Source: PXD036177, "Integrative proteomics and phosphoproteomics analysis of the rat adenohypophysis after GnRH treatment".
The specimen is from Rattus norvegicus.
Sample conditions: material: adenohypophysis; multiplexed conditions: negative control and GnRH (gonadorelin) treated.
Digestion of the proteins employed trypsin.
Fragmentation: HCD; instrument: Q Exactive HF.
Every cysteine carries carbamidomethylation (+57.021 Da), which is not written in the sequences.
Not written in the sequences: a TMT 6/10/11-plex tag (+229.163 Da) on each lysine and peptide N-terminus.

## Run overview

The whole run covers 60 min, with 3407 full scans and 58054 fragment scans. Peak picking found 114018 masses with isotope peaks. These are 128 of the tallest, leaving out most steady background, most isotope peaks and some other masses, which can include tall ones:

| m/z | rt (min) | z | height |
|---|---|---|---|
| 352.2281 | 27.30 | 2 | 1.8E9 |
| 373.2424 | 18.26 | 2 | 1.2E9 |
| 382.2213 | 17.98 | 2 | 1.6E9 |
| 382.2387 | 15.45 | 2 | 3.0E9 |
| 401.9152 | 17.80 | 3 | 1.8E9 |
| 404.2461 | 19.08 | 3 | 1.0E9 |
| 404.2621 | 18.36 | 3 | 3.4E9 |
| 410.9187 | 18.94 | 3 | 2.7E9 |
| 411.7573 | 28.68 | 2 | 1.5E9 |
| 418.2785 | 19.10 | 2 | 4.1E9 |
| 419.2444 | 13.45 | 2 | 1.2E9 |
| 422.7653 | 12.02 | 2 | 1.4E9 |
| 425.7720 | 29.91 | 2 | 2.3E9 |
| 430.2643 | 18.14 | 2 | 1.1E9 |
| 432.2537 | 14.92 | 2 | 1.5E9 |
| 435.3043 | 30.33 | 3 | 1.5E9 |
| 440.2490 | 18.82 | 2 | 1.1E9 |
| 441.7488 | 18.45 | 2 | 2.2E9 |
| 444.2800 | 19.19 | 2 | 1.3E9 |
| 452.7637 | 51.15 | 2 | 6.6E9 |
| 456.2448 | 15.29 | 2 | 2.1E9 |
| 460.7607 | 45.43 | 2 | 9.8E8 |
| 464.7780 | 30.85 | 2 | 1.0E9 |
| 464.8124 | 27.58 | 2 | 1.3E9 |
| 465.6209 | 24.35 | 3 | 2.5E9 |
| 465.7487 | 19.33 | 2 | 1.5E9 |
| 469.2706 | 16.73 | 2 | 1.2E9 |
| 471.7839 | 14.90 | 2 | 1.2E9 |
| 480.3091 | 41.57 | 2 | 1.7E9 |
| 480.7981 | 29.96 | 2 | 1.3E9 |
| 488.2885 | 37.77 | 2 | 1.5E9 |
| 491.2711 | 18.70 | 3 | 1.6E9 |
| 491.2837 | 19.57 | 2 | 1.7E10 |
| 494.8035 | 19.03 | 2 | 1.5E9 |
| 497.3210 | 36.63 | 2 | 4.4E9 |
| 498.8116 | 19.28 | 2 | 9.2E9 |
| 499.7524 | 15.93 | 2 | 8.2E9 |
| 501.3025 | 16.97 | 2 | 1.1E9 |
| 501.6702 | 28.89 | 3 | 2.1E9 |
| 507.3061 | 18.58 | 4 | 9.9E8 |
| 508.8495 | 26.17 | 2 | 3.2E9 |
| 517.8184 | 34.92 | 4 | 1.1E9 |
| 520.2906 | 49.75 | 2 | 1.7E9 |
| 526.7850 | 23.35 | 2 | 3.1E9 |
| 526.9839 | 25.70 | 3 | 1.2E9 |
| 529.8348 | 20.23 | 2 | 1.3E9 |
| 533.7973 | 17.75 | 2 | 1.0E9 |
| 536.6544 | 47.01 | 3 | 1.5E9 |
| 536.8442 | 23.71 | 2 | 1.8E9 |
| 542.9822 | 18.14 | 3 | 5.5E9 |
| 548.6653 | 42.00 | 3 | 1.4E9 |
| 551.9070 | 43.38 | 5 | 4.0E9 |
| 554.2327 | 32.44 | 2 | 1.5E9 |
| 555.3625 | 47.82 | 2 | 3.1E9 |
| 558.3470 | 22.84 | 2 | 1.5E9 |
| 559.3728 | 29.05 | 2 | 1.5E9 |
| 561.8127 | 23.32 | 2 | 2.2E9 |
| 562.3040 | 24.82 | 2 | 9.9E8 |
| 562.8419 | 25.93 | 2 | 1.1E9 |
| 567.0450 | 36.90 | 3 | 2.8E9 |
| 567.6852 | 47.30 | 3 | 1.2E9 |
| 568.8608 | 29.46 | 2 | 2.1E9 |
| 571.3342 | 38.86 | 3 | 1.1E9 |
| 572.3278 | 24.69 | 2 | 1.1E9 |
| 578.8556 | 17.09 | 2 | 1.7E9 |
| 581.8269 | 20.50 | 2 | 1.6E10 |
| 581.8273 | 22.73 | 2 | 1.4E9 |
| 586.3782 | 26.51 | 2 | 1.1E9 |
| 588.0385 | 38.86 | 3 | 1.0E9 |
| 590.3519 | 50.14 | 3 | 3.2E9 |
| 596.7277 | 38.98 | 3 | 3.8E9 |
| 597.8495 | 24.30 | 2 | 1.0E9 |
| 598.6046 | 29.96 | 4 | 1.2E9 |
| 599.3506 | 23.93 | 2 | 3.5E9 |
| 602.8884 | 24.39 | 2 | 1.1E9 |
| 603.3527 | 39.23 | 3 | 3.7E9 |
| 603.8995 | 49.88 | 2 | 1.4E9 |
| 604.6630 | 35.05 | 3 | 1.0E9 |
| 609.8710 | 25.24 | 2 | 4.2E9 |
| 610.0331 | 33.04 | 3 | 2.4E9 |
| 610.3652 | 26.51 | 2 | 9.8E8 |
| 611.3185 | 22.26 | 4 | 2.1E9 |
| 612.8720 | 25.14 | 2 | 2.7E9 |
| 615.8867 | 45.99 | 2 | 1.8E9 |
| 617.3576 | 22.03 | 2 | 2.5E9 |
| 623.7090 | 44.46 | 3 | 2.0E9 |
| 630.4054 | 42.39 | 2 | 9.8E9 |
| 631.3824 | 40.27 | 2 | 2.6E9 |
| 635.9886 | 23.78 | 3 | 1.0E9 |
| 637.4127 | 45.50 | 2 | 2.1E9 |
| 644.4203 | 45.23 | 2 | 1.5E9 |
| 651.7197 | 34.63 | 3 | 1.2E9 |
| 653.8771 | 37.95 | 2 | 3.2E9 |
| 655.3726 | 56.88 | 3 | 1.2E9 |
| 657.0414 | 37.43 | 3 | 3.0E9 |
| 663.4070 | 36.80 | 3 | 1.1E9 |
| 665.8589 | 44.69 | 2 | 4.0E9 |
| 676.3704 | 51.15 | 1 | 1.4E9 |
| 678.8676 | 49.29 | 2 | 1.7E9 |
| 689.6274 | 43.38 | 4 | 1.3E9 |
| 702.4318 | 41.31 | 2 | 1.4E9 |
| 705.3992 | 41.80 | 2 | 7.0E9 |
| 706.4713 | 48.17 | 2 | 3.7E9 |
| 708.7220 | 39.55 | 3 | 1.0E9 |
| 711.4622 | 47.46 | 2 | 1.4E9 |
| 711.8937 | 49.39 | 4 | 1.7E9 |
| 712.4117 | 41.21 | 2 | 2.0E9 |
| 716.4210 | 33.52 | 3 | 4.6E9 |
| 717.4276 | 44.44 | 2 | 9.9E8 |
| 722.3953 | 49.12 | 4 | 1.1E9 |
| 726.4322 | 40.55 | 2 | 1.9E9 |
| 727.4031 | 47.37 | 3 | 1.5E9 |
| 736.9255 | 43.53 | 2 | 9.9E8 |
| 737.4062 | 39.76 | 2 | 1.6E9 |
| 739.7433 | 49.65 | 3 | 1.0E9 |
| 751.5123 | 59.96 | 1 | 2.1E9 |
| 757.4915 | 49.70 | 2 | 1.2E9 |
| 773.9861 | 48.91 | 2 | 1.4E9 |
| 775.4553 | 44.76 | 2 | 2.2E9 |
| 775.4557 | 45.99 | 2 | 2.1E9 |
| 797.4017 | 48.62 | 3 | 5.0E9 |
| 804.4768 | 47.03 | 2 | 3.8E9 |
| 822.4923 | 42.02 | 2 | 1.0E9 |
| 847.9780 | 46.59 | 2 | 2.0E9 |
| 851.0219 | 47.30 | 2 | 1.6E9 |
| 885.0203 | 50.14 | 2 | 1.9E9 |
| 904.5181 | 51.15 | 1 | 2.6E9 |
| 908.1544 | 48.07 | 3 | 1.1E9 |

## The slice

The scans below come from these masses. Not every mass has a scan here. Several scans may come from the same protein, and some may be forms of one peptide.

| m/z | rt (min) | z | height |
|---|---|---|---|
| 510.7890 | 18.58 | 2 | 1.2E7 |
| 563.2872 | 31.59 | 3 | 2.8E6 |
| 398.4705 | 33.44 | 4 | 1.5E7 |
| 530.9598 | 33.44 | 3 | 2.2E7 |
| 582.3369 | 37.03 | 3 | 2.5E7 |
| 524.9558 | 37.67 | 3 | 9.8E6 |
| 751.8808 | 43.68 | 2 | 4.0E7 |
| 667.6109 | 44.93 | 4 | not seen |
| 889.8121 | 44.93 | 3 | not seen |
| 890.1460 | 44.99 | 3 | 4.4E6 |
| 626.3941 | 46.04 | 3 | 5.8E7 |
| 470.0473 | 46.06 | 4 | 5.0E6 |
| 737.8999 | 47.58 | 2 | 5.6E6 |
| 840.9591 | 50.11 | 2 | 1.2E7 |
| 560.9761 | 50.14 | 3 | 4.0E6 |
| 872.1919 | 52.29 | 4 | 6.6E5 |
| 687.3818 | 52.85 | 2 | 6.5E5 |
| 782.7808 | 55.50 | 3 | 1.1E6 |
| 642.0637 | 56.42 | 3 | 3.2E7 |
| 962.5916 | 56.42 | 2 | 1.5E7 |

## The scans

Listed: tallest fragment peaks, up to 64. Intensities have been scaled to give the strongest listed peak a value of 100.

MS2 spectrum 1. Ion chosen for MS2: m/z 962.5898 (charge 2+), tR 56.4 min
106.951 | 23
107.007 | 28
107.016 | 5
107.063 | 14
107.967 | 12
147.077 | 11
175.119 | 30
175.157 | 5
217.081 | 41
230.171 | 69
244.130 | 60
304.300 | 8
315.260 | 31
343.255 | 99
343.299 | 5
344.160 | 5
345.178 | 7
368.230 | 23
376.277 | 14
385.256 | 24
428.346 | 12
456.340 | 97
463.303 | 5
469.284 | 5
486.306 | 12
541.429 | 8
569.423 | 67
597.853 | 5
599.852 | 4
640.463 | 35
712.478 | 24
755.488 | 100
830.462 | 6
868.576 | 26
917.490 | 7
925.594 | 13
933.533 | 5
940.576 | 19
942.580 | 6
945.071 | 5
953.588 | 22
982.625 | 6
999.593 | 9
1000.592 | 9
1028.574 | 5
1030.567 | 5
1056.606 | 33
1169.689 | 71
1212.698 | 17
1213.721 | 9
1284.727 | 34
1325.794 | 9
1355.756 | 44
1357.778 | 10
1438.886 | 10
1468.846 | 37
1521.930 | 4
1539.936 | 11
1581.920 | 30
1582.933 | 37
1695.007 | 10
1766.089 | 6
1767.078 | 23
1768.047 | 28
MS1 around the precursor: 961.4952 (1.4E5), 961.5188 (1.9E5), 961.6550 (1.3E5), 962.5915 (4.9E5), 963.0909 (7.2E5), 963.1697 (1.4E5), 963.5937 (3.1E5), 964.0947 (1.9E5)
Fragment assignments:
ion	m/z
y1+	175.119
y3+	385.256
y4+	486.306
y6+	712.478
y8+	942.580
y9+	999.593
y10+	1056.606
y11+	1169.689
y12+	1284.727
y13+	1355.756
y14+	1468.846
y15+	1581.920
b1+	343.255
b2+	456.340
b3+	569.423
b4+	640.463
b5+	755.488
b6+	868.576
b7+	925.594
b8+	982.625
b10+	1212.698
b11+	1325.794
b12+	1438.886
b13+	1539.936
y3-NH3+	368.230
y4-NH3+	469.284
b13-H2O+	1521.930
a1+	315.260
a2+	428.346
a3+	541.429
precursor-H2O++	953.588
tag ion	230.171
y9+ iso1	1000.592
y15+ iso1	1582.933
Peptide call: LLLADLGGTELLTPLR
Chance of being right: 99%
Other possibilities: none
Protein: von Willebrand factor A domain-containing protein 5A (Vwa5al1, D4A1U8)

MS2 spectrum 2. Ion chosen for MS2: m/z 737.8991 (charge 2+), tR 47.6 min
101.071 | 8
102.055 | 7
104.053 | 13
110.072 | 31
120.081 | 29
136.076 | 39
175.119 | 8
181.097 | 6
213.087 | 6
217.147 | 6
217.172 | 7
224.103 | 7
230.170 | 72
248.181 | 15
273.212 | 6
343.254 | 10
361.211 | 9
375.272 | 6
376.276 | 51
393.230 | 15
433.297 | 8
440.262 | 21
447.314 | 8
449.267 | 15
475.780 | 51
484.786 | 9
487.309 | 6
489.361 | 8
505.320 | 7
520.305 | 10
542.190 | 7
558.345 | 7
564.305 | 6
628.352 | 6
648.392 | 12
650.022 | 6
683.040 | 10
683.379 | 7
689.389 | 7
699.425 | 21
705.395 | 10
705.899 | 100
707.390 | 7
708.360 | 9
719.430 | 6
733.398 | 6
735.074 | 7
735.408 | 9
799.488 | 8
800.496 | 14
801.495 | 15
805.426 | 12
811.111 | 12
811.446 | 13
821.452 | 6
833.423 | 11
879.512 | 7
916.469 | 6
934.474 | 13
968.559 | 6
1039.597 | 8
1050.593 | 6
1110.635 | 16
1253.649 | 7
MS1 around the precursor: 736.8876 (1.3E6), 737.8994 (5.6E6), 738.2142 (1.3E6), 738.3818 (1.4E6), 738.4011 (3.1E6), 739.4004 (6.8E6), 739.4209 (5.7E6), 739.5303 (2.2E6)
Fragment assignments:
ion	m/z
y1+	376.276
b1+	361.211
b4+	708.360
b5+	821.452
precursor-CH4SO++	705.899
immonium E	102.055
immonium M	104.053
immonium F	120.081
tag ion	230.170
Peptide call: MFAEIM[Oxidation]MK
Chance of being right: 50%
Other possibilities: MFAEIMM[Oxidation]K 40%
Protein: U4/U6 small nuclear ribonucleoprotein Prp31 (Prpf31, A6KS26)

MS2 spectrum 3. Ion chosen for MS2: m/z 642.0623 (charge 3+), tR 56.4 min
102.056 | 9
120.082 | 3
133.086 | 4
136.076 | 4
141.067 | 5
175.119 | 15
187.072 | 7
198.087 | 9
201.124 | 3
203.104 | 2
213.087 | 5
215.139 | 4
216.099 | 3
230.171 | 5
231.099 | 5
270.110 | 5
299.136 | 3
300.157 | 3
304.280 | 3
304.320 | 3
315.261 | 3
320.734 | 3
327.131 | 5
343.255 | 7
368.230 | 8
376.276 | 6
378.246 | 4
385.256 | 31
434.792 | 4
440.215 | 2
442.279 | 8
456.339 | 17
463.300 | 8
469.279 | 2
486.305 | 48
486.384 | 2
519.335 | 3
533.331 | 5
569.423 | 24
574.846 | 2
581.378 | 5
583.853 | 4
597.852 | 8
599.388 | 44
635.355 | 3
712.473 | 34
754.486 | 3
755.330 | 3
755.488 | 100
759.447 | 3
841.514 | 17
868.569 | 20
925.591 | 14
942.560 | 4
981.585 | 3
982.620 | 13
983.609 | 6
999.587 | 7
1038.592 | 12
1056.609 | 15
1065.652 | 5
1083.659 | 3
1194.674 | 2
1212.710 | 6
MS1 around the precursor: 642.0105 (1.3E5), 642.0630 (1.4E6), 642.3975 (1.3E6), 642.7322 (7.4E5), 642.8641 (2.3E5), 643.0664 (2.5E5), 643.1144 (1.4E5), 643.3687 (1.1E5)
Same neutral mass as scan 1, in a different charge state and at about the same time. Shared peaks include that scan's b10+, y1+, y3+, y4+, y6+, y8+, y9+ and y10+.
Fragment assignments:
ion	m/z
y1+	175.119
y3+	385.256
y4+	486.305
y5+	599.388
y6+	712.473
y7+	841.514
y8+	942.560
y9+	999.587
y10+	1056.609
b1+	343.255
b2+	456.339
b3+	569.423
b5+	755.488
b6+	868.569
b7+	925.591
b8+	982.620
b9+	1083.659
b10+	1212.710
y3-NH3+	368.230
y4-NH3+	469.279
y5-H2O+	581.378
y10-H2O+	1038.592
b9-H2O+	1065.652
a1+	315.261
internal-AD	187.072
internal-GGT-H2O	198.087
internal-TE-CO	203.104
internal-TE-H2O	213.087
internal-LT	215.139
internal-GGT	216.099
internal-TE	231.099
internal-LAD	300.157
immonium E	102.056
tag ion	230.171
Peptide call: LLLADLGGTELLTPLR
Chance of being right: 99%
Other possibilities: none
Protein: von Willebrand factor A domain-containing protein 5A (Vwa5al1, D4A1U8)

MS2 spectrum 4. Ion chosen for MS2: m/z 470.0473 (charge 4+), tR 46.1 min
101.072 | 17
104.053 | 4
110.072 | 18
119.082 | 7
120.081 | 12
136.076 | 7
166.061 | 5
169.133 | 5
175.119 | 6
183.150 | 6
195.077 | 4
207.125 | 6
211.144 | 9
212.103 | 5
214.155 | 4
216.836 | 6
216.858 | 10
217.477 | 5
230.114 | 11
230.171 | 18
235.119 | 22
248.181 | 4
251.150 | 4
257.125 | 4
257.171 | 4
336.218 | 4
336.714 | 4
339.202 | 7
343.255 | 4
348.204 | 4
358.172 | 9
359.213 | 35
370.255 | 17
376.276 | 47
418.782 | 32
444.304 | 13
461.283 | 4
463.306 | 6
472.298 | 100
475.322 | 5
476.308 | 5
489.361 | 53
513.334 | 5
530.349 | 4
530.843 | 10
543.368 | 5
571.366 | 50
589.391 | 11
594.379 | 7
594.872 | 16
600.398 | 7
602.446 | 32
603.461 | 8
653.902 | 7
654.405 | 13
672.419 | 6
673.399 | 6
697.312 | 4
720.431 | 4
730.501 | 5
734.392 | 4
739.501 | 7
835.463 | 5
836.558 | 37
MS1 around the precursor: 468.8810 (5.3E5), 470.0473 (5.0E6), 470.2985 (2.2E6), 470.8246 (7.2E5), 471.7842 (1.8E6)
Fragment assignments:
ion	m/z
y1+	376.276
y2+	489.361
y3+	602.446
y4+	739.501
y4++	370.255
y5+	836.558
y5++	418.782
y6++	475.322
y9++	653.902
b1+	359.213
b2+	472.298
b3+	571.366
b4+	672.419
y7-NH3++	530.843
y8-NH3++	594.872
b4-H2O+	654.405
a2+	444.304
a3+	543.368
internal-LP-CO	183.150
internal-PH-CO	207.125
internal-LP	211.144
internal-TQ-H2O	212.103
internal-TQ	230.114
internal-PH	235.119
internal-HL	251.150
internal-QQ	257.125
internal-QLP	339.202
internal-LPH	348.204
internal-TQQ	358.172
immonium Q	101.072
immonium H	110.072
tag ion	230.171
Peptide call: ELVTQQLPHLLK
Chance of being right: 99%
Other possibilities: none
Protein: S100 calcium binding protein A13 (S100a13, A0ABK0L907)

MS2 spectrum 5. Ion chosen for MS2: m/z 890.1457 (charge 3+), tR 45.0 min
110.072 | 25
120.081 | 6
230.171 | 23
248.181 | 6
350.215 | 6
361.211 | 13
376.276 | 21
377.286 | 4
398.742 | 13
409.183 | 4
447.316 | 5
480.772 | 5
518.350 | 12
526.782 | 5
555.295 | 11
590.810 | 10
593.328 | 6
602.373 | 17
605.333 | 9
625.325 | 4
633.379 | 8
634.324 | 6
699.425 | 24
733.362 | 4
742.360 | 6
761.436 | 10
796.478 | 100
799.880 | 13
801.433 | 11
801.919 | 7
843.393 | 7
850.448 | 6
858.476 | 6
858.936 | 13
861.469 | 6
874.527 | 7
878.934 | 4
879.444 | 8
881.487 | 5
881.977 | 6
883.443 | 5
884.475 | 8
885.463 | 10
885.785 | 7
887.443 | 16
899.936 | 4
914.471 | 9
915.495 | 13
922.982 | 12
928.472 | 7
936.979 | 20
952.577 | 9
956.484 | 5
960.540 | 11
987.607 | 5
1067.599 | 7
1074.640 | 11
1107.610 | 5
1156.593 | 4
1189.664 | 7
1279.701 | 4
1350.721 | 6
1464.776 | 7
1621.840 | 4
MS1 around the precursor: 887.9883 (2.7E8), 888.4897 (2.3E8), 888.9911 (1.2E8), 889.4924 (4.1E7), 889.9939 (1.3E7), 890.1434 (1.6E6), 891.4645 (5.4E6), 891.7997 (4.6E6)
Fragment assignments:
ion	m/z
y1+	376.276
y3+	602.373
y4+	699.425
y4++	350.215
y5+	796.478
y5++	398.742
y7+	952.577
y8+	1067.599
b5+	861.469
b6+	960.540
b7+	1107.610
b9+	1279.701
b10+	1350.721
b11+	1464.776
b13++	858.936
b14++	887.443
b15++	936.979
b14-NH3++	878.934
b15-NH3++	928.472
precursor-NH3+++	884.475
internal-HN[Deamidated]GV	409.183
immonium H	110.072
immonium F	120.081
tag ion	230.171
b14-NH3++ iso1	879.444
Peptide call: FIQENVFTAANHN[Deamidated]GVPPPEK
Chance of being right: 99%
Other possibilities: none
Protein: Uridine 5'-monophosphate synthase (Umps, A0ABK0M2N2)

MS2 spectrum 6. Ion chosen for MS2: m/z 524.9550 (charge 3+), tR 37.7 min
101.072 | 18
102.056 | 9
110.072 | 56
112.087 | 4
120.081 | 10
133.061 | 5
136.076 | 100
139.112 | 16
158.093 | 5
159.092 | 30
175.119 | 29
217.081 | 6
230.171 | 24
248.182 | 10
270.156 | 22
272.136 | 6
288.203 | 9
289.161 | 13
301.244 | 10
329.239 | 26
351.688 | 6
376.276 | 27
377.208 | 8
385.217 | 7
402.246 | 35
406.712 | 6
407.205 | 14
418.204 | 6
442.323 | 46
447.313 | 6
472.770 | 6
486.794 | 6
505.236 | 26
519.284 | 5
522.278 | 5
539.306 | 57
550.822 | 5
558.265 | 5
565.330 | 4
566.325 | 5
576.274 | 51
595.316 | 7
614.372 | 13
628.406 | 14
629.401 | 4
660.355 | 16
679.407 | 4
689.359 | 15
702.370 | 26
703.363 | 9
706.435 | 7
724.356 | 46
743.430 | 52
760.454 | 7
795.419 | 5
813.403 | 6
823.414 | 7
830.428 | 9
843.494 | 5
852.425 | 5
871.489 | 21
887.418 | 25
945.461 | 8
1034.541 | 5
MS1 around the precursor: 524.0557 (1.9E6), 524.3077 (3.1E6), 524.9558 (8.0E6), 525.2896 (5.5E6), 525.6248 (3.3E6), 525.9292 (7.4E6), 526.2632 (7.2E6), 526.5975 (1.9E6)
Fragment assignments:
ion	m/z
y1+	175.119
y2+	288.203
y3+	402.246
y4+	539.306
y4++	270.156
y5+	702.370
y5++	351.688
y6+	830.428
y7+	945.461
b1+	329.239
b2+	442.323
b3+	628.406
b4+	743.430
b5+	871.489
y1-NH3+	158.093
y3-NH3+	385.217
y4-NH3+	522.278
y6-NH3+	813.403
y6-NH3++	407.205
a1+	301.244
a5+	843.494
precursor-NH3+++	519.284
immonium Q	101.072
immonium H	110.072
immonium R-NH3	112.087
immonium Y	136.076
immonium W	159.092
tag ion	230.171
Peptide call: VLWDQYHNLR
Chance of being right: 99%
Other possibilities: none
Protein: Membrane-bound transcription factor site-1 protease (Mbtps1, Q9WTZ3)
Likely also present: M[Oxidation]FAEYLASENR [z=3] - y2+ 289.161, y3+ 418.204, y4+ 505.236, y5+ 576.274, b3+ 595.316, y6+ 689.359, b4+ 724.356, y7+ 852.425, b5+ 887.418

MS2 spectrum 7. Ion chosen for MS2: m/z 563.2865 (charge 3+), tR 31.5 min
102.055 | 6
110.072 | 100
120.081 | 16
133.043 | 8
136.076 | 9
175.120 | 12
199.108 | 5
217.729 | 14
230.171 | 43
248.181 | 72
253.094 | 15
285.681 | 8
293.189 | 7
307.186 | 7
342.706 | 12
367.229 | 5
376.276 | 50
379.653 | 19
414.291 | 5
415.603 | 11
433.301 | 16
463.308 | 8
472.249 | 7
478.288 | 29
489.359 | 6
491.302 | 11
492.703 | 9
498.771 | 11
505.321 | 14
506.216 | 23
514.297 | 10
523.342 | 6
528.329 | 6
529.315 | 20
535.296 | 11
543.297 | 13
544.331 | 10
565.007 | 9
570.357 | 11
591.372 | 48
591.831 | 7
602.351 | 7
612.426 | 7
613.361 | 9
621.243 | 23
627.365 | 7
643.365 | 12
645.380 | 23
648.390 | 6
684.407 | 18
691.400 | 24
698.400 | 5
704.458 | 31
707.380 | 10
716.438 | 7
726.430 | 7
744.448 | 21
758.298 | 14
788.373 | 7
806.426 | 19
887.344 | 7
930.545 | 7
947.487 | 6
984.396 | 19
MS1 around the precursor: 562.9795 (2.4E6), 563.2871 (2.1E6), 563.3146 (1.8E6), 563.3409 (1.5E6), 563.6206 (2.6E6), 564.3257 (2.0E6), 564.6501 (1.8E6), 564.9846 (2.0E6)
Fragment assignments:
ion	m/z
y1+	175.120
y4+	506.216
y5+	621.243
y6+	758.298
y6++	379.653
y7+	887.344
y8+	984.396
y8++	492.703
b2+	478.288
b3+	591.372
b4+	704.458
b6+	930.545
immonium E	102.055
immonium H	110.072
immonium F	120.081
immonium C(cam)	133.043
tag ion	230.171
Peptide call: TFILPEHDGNCR
Chance of being right: 99%
Other possibilities: none
Protein: Angiopoietin-1 (Angpt1, O35460)

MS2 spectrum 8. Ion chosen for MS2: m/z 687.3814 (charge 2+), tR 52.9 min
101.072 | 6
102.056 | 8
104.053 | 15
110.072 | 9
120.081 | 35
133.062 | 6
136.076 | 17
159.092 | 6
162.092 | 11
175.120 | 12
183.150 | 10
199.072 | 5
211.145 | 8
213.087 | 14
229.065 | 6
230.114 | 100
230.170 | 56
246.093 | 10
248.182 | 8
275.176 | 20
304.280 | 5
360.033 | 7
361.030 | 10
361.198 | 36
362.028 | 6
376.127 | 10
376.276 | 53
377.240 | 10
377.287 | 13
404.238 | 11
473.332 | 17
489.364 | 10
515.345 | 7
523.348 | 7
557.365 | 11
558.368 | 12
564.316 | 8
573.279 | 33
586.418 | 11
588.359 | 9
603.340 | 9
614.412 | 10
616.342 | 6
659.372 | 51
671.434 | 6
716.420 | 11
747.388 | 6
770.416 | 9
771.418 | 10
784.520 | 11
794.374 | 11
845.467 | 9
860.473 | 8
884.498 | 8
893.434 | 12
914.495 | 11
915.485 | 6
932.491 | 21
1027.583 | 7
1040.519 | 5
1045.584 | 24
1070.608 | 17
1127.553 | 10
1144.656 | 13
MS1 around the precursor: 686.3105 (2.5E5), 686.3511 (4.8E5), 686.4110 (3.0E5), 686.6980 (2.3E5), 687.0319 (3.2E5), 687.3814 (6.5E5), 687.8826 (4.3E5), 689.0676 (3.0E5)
Fragment assignments:
ion	m/z
y1+	133.062
y2+	230.114
y7+	771.418
b1+	377.240
b3+	603.340
b4+	716.420
b5+	845.467
b6+	932.491
b7+	1045.584
b8+	1144.656
y2-NH3+	213.087
b6-H2O+	914.495
b7-H2O+	1027.583
immonium E	102.056
immonium F	120.081
tag ion	230.170
Peptide call: FPELESLVPN
Chance of being right: 99%
Other possibilities: none
Protein: U4/U6 small nuclear ribonucleoprotein Prp31 (Prpf31, A6KS26)

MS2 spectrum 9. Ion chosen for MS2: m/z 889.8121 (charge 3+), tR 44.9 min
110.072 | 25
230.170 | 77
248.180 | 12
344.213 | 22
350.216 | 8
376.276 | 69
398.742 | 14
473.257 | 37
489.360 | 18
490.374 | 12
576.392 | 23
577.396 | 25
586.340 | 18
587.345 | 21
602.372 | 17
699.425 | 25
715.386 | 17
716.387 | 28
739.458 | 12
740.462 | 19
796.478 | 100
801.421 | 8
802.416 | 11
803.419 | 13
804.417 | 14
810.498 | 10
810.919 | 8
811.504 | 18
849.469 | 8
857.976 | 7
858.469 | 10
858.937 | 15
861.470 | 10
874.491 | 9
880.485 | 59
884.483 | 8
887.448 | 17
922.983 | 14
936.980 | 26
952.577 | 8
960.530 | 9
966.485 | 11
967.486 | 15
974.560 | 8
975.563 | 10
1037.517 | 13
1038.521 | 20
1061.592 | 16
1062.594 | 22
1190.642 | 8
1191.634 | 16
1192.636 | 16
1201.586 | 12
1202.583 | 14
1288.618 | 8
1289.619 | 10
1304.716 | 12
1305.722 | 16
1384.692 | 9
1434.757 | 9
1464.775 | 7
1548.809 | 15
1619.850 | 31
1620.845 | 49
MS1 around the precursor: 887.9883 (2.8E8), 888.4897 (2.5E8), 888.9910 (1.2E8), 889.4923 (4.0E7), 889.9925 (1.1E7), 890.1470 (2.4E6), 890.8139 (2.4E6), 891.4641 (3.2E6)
Against scan 5, the neutral mass is about 1.00 Da lighter. The peaks in common include scan 5's b11+, y1+, y3+, y4+, y4++, y5+, y5++ and y7+.
Fragment assignments:
ion	m/z
y1+	376.276
y3+	602.372
y4+	699.425
y4++	350.216
y5+	796.478
y5++	398.742
y7+	952.577
b5+	861.470
b6+	960.530
b11+	1464.775
b12++	801.421
b8-H2O+	1190.642
b8-NH3+	1191.634
immonium H	110.072
tag ion	230.170
b8-NH3+ iso1	1192.636
Peptide call: FIQENVFTAANHNGVPPPEK
Chance of being right: 90%
Other possibilities: none
Protein: Uridine 5'-monophosphate synthase (Umps, A0ABK0M2N2)

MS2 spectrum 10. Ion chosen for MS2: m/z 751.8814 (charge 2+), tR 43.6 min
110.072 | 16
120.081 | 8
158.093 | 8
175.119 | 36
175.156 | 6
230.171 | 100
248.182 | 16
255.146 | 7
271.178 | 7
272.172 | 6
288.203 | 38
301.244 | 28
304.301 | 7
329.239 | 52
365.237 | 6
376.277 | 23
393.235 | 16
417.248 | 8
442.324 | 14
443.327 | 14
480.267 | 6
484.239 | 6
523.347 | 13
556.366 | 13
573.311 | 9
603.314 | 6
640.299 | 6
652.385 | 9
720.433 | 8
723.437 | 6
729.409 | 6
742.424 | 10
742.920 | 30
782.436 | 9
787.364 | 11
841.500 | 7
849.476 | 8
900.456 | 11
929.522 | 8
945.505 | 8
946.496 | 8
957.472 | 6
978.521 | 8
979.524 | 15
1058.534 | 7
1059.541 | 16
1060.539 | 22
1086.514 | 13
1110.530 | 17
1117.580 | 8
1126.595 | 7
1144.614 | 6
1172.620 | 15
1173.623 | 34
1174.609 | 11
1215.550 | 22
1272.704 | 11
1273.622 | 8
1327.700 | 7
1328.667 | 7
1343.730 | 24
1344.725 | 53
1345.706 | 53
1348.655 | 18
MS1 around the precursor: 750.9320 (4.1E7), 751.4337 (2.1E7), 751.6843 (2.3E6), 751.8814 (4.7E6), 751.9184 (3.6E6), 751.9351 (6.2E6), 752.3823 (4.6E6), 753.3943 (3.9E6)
Fragment assignments:
ion	m/z
y1+	175.119
y2+	288.203
y3+	417.248
y5+	603.314
y9+	1110.530
b1+	393.235
b2+	480.267
b3+	640.299
b4+	787.364
b5+	900.456
b6+	957.472
b7+	1086.514
b8+	1215.550
y1-NH3+	158.093
y2-NH3+	271.178
a1+	365.237
immonium F	120.081
tag ion	230.171
Peptide call: YSCFLGEELR
Chance of being right: 99%
Other possibilities: none
Protein: Embigin (Emb, O88775)

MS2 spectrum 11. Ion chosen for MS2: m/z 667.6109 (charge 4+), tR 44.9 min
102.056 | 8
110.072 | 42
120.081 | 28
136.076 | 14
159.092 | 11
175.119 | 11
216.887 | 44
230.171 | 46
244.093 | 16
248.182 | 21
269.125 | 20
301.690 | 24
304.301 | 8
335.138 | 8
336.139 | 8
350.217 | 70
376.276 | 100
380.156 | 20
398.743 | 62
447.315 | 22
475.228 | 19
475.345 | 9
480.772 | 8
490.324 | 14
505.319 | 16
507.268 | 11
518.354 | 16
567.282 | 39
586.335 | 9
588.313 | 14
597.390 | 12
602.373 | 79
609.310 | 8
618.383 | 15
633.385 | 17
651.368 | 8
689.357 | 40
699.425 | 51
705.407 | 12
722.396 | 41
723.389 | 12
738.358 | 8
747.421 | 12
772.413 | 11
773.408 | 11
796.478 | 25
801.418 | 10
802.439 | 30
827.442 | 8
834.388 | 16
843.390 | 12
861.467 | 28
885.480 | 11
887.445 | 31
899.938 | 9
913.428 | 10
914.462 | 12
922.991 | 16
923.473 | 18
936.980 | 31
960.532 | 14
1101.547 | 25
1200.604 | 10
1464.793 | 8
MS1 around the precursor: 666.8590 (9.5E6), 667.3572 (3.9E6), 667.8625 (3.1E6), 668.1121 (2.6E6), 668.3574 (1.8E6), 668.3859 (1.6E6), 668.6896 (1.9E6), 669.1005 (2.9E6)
Same neutral mass as scan 9, in a different charge state and at about the same time. The peaks in common include scan 9's b6+, b12++, y1+, y3+, y4+, y4++, y5+ and y5++.
Fragment assignments:
ion	m/z
y1+	376.276
y2+	505.319
y3+	602.373
y3++	301.690
y4+	699.425
y4++	350.217
y5+	796.478
y5++	398.743
b2+	490.324
b3+	618.383
b4+	747.421
b5+	861.467
b6+	960.532
b12++	801.418
y13-NH3++	772.413
internal-EN	244.093
immonium E	102.056
immonium H	110.072
immonium F	120.081
tag ion	230.171
Peptide call: FIQENVFTAANHNGVPPPEK
Chance of being right: 90%
Other possibilities: none
Protein: Uridine 5'-monophosphate synthase (Umps, A0ABK0M2N2)

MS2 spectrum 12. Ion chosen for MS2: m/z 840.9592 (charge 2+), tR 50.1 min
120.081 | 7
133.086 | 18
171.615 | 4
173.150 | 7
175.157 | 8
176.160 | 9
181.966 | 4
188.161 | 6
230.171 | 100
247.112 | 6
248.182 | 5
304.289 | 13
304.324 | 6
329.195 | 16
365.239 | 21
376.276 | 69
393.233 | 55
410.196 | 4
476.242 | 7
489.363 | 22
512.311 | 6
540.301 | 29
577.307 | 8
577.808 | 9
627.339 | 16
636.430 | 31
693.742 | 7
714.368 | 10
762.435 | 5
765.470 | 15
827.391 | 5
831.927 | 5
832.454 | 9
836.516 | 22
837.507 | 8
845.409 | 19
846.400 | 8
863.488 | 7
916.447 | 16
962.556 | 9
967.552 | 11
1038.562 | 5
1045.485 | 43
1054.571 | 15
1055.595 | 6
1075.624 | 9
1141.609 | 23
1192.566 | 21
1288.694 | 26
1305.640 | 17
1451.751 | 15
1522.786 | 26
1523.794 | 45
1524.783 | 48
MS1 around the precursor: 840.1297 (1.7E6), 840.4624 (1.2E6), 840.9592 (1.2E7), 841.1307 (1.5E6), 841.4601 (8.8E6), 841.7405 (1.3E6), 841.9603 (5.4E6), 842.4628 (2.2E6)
Fragment assignments:
ion	m/z
y1+	376.276
y2+	489.363
y3+	636.430
y4+	765.470
y5+	836.516
y6+	967.552
y7+	1054.571
y8+	1141.609
y9+	1288.694
b1+	393.233
b2+	540.301
b3+	627.339
b4+	714.368
b5+	845.409
b6+	916.447
b7+	1045.485
b8+	1192.566
b9+	1305.640
b5-H2O+	827.391
a1+	365.239
a2+	512.311
precursor-NH3++	832.454
immonium F	120.081
tag ion	230.171
Peptide call: YFSSMAEFLK
Chance of being right: 99%
Other possibilities: none
Protein: U4/U6 small nuclear ribonucleoprotein Prp31 (Prpf31, A6KS26)

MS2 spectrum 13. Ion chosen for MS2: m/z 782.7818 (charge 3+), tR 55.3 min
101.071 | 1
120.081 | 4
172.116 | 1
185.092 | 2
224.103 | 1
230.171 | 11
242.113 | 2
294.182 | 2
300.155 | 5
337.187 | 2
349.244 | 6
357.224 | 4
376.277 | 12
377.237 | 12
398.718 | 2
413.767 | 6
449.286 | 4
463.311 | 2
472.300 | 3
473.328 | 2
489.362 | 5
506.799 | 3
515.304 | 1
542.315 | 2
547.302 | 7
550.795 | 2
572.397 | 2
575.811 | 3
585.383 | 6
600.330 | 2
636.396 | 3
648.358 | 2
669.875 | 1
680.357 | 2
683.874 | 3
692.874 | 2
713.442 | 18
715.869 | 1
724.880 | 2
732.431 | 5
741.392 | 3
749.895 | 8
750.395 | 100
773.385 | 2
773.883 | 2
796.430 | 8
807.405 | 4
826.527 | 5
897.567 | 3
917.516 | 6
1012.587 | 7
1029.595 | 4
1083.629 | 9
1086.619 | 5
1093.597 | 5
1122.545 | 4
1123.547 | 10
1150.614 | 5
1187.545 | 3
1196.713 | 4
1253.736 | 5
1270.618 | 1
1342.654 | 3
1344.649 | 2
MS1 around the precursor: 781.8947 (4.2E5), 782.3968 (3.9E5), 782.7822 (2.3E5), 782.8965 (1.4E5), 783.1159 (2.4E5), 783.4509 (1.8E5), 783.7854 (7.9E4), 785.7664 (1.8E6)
Fragment assignments:
ion	m/z
y1+	376.277
y2+	489.362
y3+	636.396
y4+	796.430
y4++	398.718
y7+	1093.597
y7++	547.302
y8+	1150.614
y8++	575.811
b2+	472.300
b3+	585.383
b4+	713.442
b5+	826.527
b6+	897.567
b7+	1012.587
b8+	1083.629
b9+	1196.713
b10+	1253.736
y3-CH4SO+	572.397
y4-CH4SO+	732.431
y7-CH4SO+	1029.595
y7-CH4SO++	515.304
y8-CH4SO+	1086.619
internal-GPS-H2O	224.103
internal-GPS	242.113
internal-LAD	300.155
immonium Q	101.071
tag ion	230.171
Peptide call: ELLQLADALGPSICM[Oxidation]LK
Chance of being right: 99%
Other possibilities: none
Protein: Uridine 5'-monophosphate synthase (Umps, A0ABK0M2N2)

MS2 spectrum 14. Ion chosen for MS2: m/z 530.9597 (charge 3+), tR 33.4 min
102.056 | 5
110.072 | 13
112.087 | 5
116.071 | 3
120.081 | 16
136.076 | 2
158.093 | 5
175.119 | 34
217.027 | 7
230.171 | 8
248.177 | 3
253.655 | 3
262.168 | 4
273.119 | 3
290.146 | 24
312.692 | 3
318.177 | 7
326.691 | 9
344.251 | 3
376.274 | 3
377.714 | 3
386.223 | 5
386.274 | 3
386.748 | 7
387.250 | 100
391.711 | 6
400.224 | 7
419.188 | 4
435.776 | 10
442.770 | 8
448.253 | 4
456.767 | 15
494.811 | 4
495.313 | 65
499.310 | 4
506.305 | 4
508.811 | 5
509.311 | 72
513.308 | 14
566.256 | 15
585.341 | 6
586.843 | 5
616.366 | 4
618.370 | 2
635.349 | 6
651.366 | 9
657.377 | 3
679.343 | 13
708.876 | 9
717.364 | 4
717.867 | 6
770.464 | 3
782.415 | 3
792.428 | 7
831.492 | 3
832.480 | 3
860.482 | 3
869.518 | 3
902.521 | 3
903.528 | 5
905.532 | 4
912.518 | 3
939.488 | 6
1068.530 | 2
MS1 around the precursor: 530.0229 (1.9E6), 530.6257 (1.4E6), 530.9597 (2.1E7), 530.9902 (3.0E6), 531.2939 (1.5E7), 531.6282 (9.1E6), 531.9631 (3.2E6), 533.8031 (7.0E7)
Fragment assignments:
ion	m/z
y1+	175.119
y2+	290.146
y3+	419.188
y4+	566.256
y5+	679.343
y6+	792.428
y7+	939.488
y8+	1068.530
b1+	386.274
b2++	262.168
b3++	326.691
b4++	400.224
b5+	912.518
b5++	456.767
b6++	513.308
b7++	586.843
b8++	651.366
b9++	708.876
y1-NH3+	158.093
y2-NH3+	273.119
b2-NH3+	506.305
b2-NH3++	253.655
b3-NH3+	635.349
b3-NH3++	318.177
b4-NH3+	782.415
b4-NH3++	391.711
b5-NH3++	448.253
immonium E	102.056
immonium H	110.072
immonium R-NH3	112.087
immonium F	120.081
tag ion	230.171
Peptide call: RHEFLIFEDR
Chance of being right: 99%
Other possibilities: none
Protein: Uridine 5'-monophosphate synthase (Umps, A0ABK0M2N2)

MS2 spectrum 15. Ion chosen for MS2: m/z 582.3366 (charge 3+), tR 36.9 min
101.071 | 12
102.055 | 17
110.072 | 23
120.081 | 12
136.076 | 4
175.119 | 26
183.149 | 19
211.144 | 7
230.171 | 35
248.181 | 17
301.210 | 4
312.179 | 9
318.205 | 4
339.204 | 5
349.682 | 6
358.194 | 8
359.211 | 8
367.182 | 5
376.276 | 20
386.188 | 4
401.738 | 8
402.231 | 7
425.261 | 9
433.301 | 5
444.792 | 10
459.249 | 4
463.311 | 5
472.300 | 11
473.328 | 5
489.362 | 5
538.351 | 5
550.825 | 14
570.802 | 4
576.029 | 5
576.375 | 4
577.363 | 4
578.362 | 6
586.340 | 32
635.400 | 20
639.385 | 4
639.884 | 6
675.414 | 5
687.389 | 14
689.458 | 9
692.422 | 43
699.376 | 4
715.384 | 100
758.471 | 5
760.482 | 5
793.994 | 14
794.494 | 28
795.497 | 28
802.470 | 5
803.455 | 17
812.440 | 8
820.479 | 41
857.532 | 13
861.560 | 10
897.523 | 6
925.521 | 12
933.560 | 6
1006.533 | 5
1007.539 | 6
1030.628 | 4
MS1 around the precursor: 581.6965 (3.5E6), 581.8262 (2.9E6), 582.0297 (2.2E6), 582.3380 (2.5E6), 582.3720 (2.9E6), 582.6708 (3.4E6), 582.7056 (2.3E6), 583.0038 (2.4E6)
Fragment assignments:
ion	m/z
y1+	175.119
y2+	312.179
y3+	425.261
y4+	538.351
y5+	635.400
y5++	318.205
y6+	692.422
y7+	820.479
y8+	933.560
y9+	1030.628
b1+	359.211
b2+	472.300
b3+	586.340
b4+	715.384
b5+	812.440
b6+	925.521
y7-NH3+	803.455
y7-NH3++	402.231
a4+	687.389
a6+	897.523
internal-PI-CO	183.149
internal-PI	211.144
internal-PIQ	339.204
immonium Q	101.071
immonium E	102.055
immonium H	110.072
tag ion	230.171
Peptide call: ELNEPIQGPLLHR
Chance of being right: 99%
Other possibilities: none
Protein: von Willebrand factor A domain-containing protein 5A (Vwa5al1, D4A1U8)

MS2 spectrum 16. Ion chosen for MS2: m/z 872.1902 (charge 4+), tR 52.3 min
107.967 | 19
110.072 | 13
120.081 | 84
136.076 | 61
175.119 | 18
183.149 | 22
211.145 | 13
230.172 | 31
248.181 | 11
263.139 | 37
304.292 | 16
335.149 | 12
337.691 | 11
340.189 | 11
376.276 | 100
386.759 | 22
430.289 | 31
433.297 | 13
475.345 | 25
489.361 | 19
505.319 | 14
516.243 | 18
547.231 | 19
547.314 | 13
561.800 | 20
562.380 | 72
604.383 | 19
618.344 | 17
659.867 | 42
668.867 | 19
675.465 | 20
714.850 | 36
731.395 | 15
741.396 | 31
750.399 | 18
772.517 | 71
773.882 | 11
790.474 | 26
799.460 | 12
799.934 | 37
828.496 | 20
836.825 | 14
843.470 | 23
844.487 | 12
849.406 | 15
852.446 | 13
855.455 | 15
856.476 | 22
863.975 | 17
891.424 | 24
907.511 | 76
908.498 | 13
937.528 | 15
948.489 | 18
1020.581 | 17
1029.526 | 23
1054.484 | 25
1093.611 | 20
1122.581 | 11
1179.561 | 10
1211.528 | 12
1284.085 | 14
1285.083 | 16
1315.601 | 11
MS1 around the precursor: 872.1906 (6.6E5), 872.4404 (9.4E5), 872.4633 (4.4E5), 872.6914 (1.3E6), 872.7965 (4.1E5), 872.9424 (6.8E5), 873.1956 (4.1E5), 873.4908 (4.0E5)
Fragment assignments:
ion	m/z
y1+	376.276
y2+	475.345
y3+	562.380
y4+	675.465
y5+	772.517
y5++	386.759
y16++	1029.526
b2+	430.289
b5+	731.395
b6+	891.424
b7+	1054.484
b9+	1315.601
b20++	1284.085
immonium H	110.072
immonium F	120.081
immonium Y	136.076
tag ion	230.172
Peptide call: SLPM[Oxidation]GCYFNIYGFGATHEEFFPISVK
Chance of being right: 90%
Other possibilities: none
Protein: von Willebrand factor A domain-containing protein 5A (Vwa5al1, D4A1U8)

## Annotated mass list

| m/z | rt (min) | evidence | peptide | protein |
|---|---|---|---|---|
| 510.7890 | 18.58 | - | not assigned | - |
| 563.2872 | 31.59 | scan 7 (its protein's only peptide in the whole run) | TFILPEHDGNCR | Angpt1 (rests on one peptide) |
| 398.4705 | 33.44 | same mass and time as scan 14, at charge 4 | RHEFLIFEDR | Umps |
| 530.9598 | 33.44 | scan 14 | RHEFLIFEDR | Umps |
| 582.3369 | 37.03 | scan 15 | ELNEPIQGPLLHR | Vwa5al1 |
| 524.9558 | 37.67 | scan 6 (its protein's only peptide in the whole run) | VLWDQYHNLR | Mbtps1 (rests on one peptide) |
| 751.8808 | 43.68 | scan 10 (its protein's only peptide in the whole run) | YSCFLGEELR | Emb (rests on one peptide) |
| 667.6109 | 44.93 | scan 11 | FIQENVFTAANHNGVPPPEK | Umps |
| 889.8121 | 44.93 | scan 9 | FIQENVFTAANHNGVPPPEK | Umps |
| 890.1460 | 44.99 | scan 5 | FIQENVFTAANHN[Deamidated]GVPPPEK | Umps |
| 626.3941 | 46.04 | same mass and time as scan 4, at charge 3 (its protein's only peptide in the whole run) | ELVTQQLPHLLK | S100a13 (rests on one peptide) |
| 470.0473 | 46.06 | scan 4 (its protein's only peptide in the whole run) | ELVTQQLPHLLK | S100a13 (rests on one peptide) |
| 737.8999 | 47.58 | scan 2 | MFAEIM[Oxidation]MK (site uncertain) | Prpf31 |
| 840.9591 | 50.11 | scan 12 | YFSSMAEFLK | Prpf31 |
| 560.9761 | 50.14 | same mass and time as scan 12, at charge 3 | YFSSMAEFLK | Prpf31 |
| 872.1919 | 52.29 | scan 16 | SLPM[Oxidation]GCYFNIYGFGATHEEFFPISVK | Vwa5al1 |
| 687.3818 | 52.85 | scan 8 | FPELESLVPN | Prpf31 |
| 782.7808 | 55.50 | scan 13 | ELLQLADALGPSICM[Oxidation]LK | Umps |
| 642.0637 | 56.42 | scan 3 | LLLADLGGTELLTPLR | Vwa5al1 |
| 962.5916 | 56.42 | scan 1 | LLLADLGGTELLTPLR | Vwa5al1 |

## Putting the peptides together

- Scans 1, 3, 15 and 16: 3 peptides of von Willebrand factor A domain-containing protein 5A (Vwa5al1, D4A1U8). These scans cover residues 436-461, 476-491 and 711-723 of its 915 residues.
- Scans 2, 8 and 12: 3 peptides of U4/U6 small nuclear ribonucleoprotein Prp31 (Prpf31, A6KS26). These scans cover residues 59-66, 122-131 and 479-488 of its 499 residues.
- Scans 5, 9, 11, 13 and 14: 3 peptides of Uridine 5'-monophosphate synthase (Umps, A0ABK0M2N2). These scans cover residues 200-219, 265-281 and 304-313 of its 494 residues.